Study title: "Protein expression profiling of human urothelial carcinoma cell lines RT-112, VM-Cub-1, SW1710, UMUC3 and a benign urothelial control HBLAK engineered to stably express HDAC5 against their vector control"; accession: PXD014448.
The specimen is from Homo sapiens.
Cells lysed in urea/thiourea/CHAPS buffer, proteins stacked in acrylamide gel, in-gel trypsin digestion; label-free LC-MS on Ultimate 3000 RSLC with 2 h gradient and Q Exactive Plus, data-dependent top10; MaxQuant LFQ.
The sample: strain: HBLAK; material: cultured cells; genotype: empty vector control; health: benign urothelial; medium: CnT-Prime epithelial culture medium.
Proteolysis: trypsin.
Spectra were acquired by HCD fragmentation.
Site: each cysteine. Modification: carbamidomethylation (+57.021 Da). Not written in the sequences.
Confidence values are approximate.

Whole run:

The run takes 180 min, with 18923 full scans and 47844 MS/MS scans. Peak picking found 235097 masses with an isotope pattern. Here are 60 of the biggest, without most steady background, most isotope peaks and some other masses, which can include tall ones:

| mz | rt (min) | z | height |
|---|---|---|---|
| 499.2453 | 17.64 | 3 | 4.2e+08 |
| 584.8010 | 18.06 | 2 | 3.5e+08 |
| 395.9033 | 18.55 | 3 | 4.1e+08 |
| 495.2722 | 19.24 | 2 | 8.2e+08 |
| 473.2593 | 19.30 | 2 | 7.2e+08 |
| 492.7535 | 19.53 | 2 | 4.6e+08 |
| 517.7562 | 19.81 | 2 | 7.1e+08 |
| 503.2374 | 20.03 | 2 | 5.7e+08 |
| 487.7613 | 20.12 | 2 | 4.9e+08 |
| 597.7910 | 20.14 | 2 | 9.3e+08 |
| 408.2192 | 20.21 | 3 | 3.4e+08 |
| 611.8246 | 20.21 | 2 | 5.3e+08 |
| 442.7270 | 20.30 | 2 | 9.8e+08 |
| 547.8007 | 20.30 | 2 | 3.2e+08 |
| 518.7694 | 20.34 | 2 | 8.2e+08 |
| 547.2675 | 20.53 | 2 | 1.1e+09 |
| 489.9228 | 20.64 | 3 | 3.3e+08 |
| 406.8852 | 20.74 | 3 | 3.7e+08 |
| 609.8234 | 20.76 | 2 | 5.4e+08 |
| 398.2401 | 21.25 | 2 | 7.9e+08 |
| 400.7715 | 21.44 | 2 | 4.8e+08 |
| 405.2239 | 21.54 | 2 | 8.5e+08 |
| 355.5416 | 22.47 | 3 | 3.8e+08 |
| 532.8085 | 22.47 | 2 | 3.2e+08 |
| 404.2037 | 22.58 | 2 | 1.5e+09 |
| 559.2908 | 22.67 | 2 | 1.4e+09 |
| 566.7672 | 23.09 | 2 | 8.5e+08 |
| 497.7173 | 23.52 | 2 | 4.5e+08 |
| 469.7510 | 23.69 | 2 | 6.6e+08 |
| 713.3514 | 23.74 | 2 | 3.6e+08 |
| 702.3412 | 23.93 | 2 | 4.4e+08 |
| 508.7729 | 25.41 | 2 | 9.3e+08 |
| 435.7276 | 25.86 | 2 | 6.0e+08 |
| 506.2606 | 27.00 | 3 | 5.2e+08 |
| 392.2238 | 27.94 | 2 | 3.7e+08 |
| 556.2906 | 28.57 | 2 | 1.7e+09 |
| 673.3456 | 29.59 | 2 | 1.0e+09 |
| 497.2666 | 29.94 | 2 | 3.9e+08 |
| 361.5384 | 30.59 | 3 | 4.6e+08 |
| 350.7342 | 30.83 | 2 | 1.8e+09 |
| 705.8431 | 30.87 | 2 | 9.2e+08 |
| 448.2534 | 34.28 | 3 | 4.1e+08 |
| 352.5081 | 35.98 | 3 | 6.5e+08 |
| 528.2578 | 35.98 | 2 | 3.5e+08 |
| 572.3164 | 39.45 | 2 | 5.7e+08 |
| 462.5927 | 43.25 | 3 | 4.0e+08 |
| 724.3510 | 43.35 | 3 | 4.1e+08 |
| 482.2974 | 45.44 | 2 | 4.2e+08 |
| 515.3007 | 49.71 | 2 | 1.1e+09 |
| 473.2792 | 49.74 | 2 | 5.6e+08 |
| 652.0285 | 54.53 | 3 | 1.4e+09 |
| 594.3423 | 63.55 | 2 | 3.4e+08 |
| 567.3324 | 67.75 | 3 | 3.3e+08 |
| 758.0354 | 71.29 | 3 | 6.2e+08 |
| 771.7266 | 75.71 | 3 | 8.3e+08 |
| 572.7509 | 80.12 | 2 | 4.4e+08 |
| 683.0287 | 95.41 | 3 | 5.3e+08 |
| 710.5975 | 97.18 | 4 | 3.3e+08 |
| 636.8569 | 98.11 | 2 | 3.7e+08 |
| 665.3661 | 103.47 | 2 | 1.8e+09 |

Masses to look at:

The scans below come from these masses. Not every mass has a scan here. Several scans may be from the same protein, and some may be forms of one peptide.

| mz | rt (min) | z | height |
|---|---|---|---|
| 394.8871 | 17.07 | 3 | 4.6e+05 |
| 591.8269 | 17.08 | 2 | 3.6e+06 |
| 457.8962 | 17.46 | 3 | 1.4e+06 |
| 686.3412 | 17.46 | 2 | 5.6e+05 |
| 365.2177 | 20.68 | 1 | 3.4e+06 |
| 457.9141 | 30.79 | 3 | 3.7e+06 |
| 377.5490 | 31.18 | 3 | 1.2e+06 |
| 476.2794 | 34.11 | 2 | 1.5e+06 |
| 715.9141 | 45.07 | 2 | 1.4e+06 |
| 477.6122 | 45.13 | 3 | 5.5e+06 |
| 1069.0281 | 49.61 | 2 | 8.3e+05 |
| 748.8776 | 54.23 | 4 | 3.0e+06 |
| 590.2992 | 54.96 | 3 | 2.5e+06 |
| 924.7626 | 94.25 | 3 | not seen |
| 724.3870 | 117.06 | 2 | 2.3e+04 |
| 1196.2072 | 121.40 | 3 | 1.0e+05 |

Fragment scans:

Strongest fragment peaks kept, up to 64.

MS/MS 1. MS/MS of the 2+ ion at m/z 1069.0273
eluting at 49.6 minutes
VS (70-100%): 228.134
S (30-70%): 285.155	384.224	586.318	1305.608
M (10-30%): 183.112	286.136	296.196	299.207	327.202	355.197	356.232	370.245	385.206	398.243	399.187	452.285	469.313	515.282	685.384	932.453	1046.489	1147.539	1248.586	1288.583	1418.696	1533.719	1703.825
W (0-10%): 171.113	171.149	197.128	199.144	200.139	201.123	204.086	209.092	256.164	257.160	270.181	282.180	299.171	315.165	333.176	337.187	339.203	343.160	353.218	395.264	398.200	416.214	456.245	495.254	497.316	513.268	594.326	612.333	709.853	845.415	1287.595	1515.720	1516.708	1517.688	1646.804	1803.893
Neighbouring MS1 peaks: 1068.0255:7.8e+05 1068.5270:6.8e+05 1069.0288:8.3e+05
Peptide: none found

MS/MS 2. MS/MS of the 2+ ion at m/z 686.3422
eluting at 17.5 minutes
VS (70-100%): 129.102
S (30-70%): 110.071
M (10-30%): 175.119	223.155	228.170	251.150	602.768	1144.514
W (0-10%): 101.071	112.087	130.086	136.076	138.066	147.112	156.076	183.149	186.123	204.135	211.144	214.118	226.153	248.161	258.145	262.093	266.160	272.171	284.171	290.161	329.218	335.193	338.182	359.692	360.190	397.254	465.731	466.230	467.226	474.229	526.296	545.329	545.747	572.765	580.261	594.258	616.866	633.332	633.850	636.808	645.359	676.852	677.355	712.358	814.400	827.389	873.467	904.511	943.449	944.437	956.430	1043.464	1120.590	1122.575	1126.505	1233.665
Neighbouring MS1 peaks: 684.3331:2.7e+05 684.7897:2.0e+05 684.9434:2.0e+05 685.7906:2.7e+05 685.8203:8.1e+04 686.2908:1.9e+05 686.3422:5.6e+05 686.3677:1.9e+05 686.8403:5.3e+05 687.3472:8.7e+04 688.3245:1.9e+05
Peptide: VKTSEDADELHK
P(correct): 0.99
Source protein: Nuclear pore complex protein Nup50 (NUP50, Q9UKX7)
Assigned peaks:
110.071 → Imm-H
129.102 → y1-18
130.086 → y1-17
147.112 → y1
211.144 → b2-17
228.170 → b2
266.160 → y2-18
284.171 → y2
329.218 → b3
397.254 → y3
526.296 → y4
572.765 → y10(2+)
636.808 → y11(2+)
712.358 → y6
827.389 → y7
956.430 → y8
1043.464 → y9
1126.505 → y10-18
1144.514 → y10

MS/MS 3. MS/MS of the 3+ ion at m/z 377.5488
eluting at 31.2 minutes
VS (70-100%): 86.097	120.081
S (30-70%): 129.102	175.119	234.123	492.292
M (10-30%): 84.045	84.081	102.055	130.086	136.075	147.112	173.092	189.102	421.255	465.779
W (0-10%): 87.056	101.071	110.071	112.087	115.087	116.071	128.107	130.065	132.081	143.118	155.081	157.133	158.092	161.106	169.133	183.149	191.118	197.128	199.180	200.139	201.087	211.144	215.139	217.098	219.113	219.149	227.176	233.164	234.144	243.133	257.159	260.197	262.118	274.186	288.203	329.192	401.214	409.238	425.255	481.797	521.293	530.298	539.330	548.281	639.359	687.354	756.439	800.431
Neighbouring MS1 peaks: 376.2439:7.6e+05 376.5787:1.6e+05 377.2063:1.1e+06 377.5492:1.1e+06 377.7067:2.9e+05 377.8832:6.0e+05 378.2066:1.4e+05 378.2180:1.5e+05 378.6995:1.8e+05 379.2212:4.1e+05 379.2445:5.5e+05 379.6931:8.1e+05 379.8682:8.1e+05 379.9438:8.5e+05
Peptide: AELLRFPER
P(correct): 0.99
Source protein: Thymidylate kinase (DTYMK, P23919)
Assigned peaks:
84.045 → Imm-E-18
86.097 → Imm-L/I
102.055 → Imm-E
112.087 → Imm-R-17
120.081 → Imm-F
158.092 → y1-17
173.092 → a2
175.119 → y1
199.180 → int LL-28
201.087 → b2
215.139 → int EL-28
227.176 → int LL
243.133 → int EL
401.214 → y3
409.238 → y6(2+)
465.779 → y7(2+)
521.293 → y8-18(2+)
530.298 → y8(2+)
548.281 → y4
687.354 → y5-17

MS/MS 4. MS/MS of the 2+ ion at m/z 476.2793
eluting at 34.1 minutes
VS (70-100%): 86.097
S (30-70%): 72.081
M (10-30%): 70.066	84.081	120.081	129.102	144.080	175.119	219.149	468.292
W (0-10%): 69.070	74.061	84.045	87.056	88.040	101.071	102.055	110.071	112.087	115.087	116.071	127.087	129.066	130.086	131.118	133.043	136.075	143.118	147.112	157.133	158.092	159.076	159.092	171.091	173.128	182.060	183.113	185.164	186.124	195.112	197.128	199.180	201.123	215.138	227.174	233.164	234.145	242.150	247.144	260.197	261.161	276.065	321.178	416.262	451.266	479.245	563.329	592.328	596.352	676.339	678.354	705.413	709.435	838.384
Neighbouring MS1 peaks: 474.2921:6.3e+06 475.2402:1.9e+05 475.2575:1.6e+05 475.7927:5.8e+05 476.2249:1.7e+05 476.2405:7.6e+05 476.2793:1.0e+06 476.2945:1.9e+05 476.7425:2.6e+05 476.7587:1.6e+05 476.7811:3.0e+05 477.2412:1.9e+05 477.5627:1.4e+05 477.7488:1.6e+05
Peptide: VFLISASSK
P(correct): 0.99
Source protein: Ran-binding protein 3 (RANBP3, Q9H6Z4)
Assigned peaks:
72.081 → Imm-V
84.081 → Imm-K-17
86.097 → Imm-L/I
120.081 → Imm-F
129.102 → y1-18
130.086 → y1-17
147.112 → y1
159.076 → int SA
173.128 → int IS-28
183.113 → int IS-18
199.180 → int LI-28
201.123 → int IS
219.149 → a2
227.174 → int LI
233.164 → int FL-28
234.145 → y2
247.144 → b2
261.161 → int FL
321.178 → y3
479.245 → y5
592.328 → y6
705.413 → y7

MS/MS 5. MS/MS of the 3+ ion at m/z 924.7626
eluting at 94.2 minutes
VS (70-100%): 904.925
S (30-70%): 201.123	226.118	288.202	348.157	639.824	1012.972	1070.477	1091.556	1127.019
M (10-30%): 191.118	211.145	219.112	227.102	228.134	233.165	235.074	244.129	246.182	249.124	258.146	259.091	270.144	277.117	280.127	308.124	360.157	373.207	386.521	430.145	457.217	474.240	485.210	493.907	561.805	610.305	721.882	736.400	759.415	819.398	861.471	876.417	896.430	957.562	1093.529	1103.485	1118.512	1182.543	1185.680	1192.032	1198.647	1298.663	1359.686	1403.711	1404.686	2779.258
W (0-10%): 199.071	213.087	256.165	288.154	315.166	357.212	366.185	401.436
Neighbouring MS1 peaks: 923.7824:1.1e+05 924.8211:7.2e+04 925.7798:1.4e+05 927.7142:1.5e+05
Peptide: ATAFELDTDGNPFDQDIYGREELR
P(correct): 0.90
Source protein: Serpin H1 (SERPINH1, P50454)
Assigned peaks:
191.118 → int AF-28
219.112 → int AF
226.118 → b3-18
244.129 → b3
249.124 → int FE-28
259.091 → int EE
277.117 → int FE
288.202 → y2
348.157 → int AFE
360.157 → int PFD
639.824 → y10(2+)
759.415 → y6
819.398 → y13(2+)
876.417 → y14(2+)
896.430 → y15-17(2+)
904.925 → y15(2+)
1012.972 → y17(2+)
1070.477 → y18(2+)
1118.512 → y19-17(2+)
1127.019 → y19(2+)
1182.543 → y20-18(2+)

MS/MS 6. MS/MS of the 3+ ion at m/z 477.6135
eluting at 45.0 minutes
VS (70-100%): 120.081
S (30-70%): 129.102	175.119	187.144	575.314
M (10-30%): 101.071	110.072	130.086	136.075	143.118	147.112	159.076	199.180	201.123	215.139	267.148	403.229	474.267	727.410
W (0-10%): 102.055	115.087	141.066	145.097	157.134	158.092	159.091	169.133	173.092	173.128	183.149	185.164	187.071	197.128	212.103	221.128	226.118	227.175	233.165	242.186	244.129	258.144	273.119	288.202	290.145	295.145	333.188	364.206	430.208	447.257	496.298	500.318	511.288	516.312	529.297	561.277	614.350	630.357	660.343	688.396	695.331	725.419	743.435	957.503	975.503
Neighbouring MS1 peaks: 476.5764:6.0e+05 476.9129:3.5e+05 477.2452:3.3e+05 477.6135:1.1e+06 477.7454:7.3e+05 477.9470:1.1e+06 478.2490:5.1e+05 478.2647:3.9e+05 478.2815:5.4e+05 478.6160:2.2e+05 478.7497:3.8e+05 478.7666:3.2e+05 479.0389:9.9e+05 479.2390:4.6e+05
Peptide: TILKDATLTALDR
P(correct): 0.99
Source protein: Trifunctional enzyme subunit alpha, mitochondrial (HADHA, P40939)
Assigned peaks:
158.092 → y1-17
175.119 → y1
187.144 → a2
197.128 → b2-18
215.139 → b2
273.119 → y2-17
290.145 → y2
403.229 → y3
474.267 → y4
575.314 → y5
688.396 → y6
725.419 → b7-18
743.435 → b7
957.503 → y9-18
975.503 → y9

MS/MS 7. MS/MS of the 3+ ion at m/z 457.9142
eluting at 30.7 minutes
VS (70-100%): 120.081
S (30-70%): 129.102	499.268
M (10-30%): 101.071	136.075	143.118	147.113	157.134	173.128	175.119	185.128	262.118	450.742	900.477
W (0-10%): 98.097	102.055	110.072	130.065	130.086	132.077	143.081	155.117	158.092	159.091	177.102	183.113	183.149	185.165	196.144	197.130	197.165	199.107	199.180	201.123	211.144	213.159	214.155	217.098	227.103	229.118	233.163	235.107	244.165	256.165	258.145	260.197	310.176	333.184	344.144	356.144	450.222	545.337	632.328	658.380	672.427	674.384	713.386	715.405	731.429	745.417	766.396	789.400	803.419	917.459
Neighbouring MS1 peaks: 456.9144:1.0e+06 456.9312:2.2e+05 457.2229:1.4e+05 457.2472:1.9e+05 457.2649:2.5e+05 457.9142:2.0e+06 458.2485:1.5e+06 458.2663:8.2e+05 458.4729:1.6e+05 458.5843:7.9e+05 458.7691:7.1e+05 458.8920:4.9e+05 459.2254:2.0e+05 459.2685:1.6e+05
Peptide: GGFLPPEEIKER
P(correct): 0.99
Source protein: 5'-3' exoribonuclease 2 (XRN2, Q9H0D6)
Assigned peaks:
102.055 → Imm-E
120.081 → Imm-F
158.092 → y1-17
175.119 → y1
262.118 → b3
356.144 → int PEE
450.742 → y7(2+)
499.268 → y8(2+)
545.337 → y4
674.384 → y5
803.419 → y6
900.477 → y7

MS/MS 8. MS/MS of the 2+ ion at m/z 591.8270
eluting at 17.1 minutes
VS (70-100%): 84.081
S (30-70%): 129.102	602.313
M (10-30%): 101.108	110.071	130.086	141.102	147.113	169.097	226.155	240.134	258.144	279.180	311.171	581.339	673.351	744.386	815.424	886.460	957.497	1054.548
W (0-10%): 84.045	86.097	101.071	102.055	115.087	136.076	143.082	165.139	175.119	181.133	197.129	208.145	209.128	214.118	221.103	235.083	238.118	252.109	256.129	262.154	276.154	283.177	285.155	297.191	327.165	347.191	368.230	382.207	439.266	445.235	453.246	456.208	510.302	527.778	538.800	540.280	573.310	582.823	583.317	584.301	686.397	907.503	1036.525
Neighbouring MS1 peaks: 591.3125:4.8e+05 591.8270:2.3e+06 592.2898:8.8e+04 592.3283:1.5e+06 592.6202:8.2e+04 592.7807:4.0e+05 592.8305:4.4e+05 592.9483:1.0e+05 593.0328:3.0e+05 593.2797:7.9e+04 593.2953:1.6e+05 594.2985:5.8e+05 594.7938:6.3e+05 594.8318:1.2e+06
Peptide: KPAAAAAPGTAEK
P(correct): 0.99
Source protein: Serpin H1 (SERPINH1, P50454)
Assigned peaks:
84.045 → Imm-E-18
84.081 → Imm-K-17
101.108 → a1
102.055 → Imm-E
115.087 → int AA-28
129.102 → y1-18
130.086 → y1-17
141.102 → int PA-28
143.082 → int AA
147.113 → y1
169.097 → int PA
208.145 → b2-18
209.128 → b2-17
214.118 → int AAA
226.155 → b2
238.118 → int PGT-18
240.134 → int PAA
256.129 → int PGT
258.144 → y2-18
276.154 → y2
279.180 → b3-18
285.155 → int AAAA
297.191 → b3
311.171 → int PAAA
327.165 → int APGT
347.191 → y3
368.230 → b4
382.207 → int PAAAA
439.266 → b5
453.246 → int PAAAAA
456.208 → int PGTAE
510.302 → b6
527.778 → y12(2+)
581.339 → b7
582.823 → precursor-18(2+)
583.317 → precursor-17(2+)
584.301 → y6-18
602.313 → y6
673.351 → y7
744.386 → y8
815.424 → y9
886.460 → y10
907.503 → b11
957.497 → y11
1054.548 → y12

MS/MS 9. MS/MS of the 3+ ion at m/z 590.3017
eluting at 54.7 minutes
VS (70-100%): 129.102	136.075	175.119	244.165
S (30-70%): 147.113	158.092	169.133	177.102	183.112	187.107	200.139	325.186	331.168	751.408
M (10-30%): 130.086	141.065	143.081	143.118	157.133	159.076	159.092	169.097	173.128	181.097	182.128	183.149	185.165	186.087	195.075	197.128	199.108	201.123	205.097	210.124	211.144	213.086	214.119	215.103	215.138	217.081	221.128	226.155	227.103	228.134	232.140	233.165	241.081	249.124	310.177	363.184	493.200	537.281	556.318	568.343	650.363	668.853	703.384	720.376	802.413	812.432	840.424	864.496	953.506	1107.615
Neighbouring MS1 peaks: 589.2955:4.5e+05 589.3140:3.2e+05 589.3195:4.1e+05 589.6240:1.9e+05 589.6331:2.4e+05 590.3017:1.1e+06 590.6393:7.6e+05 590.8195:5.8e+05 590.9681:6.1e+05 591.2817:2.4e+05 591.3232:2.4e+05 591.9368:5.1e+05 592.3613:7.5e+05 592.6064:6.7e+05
Peptide: NASEM[Oxidation]IDKLTLTFNR
P(correct): 0.99
Source protein: ATP synthase F(1) complex subunit gamma, mitochondrial (ATP5F1C, P36542)
Assigned peaks:
158.092 → a2
175.119 → y1
186.087 → b2
537.281 → y4
650.363 → y5
751.408 → y6
864.496 → y7
1107.615 → y9

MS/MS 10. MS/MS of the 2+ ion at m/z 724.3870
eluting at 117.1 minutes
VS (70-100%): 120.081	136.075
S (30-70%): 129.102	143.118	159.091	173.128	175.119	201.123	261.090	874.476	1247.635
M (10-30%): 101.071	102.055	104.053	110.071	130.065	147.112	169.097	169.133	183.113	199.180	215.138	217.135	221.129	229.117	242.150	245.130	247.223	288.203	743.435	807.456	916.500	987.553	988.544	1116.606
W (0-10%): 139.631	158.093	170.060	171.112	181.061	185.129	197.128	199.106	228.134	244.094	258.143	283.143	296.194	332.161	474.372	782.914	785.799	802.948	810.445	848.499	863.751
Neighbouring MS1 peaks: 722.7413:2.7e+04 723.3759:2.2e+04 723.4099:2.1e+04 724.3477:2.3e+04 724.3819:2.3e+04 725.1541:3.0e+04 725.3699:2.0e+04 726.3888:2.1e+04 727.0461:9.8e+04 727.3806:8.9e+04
Peptide: SIMELMNVLELR
P(correct): 0.99
Source protein: Structural maintenance of chromosomes protein 3 (SMC3, Q9UQE7)
Assigned peaks:
102.055 → Imm-E
104.053 → Imm-M
158.093 → y1-17
173.128 → a2
175.119 → y1
183.113 → b2-18
201.123 → b2
288.203 → y2
332.161 → b3
743.435 → y6
874.476 → y7
987.553 → y8
1116.606 → y9
1247.635 → y10

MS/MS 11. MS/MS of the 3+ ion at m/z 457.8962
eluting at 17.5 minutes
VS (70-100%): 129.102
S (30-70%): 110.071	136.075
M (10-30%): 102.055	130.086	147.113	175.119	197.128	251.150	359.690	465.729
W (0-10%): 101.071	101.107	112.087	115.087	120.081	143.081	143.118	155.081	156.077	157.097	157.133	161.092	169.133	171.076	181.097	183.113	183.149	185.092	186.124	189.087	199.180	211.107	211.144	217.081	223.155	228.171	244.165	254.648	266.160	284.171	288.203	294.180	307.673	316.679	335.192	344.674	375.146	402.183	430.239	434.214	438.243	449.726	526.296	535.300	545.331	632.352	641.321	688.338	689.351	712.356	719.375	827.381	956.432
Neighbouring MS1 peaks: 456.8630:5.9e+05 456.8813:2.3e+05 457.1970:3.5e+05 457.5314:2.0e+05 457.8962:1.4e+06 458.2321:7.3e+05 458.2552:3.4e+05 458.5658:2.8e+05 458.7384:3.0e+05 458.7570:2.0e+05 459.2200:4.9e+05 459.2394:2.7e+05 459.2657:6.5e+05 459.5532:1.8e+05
The same neutral mass as scan 2, in a different charge state and at about the same time. Recurring here: scan 2's b2, y1, y2, y4, y6, y7 and y8.
Peptide: VKTSEDADELHK
P(correct): 0.99
Source protein: Nuclear pore complex protein Nup50 (NUP50, Q9UKX7)
Assigned peaks:
101.107 → Imm-K
102.055 → Imm-E
110.071 → Imm-H
129.102 → y1-18
130.086 → y1-17
147.113 → y1
211.144 → b2-17
228.171 → b2
254.648 → y4-18(2+)
266.160 → y2-18
284.171 → y2
526.296 → y4
641.321 → y5
712.356 → y6
827.381 → y7
956.432 → y8

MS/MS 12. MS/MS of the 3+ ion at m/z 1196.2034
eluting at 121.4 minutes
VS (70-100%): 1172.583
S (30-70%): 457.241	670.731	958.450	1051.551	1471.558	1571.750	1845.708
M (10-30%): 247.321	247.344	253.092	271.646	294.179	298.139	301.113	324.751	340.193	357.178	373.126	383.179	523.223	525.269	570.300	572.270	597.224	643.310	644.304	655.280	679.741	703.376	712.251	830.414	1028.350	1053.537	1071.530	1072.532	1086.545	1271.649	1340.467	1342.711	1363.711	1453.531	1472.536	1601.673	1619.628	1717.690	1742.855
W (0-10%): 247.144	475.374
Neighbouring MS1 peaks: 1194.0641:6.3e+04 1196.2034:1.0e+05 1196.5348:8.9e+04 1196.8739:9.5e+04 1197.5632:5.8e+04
Peptide: HDSEQDNSDN[Deamidated]NTIFVQGLGENVTIESVADYFK
P(correct): 0.50
Alternative assignments: HDSEQDNSDNN[Deamidated]TIFVQGLGENVTIESVADYFK (0.45)
Positional isomers that this scan does not fully resolve.
Source protein: RNA-binding protein FUS (FUS, P35637)
Assigned peaks for the first candidate:
247.144 → int FV
253.092 → b2
294.179 → y2
301.113 → int GEN
357.178 → int GLGE
457.241 → y3
572.270 → y4
597.224 → b5
643.310 → y5
670.731 → b12-18(2+)
679.741 → b12(2+)
712.251 → b6
958.450 → y8
1028.350 → b9
1053.537 → y9-18
1071.530 → y9
1172.583 → y10
1271.649 → y11
1340.467 → b12-18
1453.531 → b13-18
1471.558 → b13
1571.750 → y14
1717.690 → b15

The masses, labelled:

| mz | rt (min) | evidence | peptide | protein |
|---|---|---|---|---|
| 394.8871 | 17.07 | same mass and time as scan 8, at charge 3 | KPAAAAAPGTAEK | SERPINH1 |
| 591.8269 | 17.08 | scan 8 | KPAAAAAPGTAEK | SERPINH1 |
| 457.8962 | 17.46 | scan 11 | VKTSEDADELHK | NUP50 |
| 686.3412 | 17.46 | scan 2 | VKTSEDADELHK | NUP50 |
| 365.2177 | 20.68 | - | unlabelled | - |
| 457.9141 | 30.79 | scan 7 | GGFLPPEEIKER | XRN2 |
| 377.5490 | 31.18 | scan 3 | AELLRFPER | DTYMK |
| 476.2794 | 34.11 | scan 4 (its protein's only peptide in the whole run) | VFLISASSK | RANBP3 (rests on one peptide) |
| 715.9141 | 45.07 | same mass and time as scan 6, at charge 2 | TILKDATLTALDR | HADHA |
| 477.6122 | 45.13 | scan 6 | TILKDATLTALDR | HADHA |
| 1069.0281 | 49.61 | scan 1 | unlabelled | - |
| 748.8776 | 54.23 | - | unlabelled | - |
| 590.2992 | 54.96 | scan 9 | NASEM[Oxidation]IDKLTLTFNR | ATP5F1C |
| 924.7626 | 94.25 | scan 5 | ATAFELDTDGNPFDQDIYGREELR | SERPINH1 |
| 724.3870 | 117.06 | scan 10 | SIMELMNVLELR | SMC3 |
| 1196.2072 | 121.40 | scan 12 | HDSEQDNSDN[Deamidated]NTIFVQGLGENVTIESVADYFK (site uncertain) | FUS |

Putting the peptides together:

- Scans 5 and 8: 2 peptides of Serpin H1 (SERPINH1, P50454). These scans cover residues 23-35 and 354-377 of its 418 residues.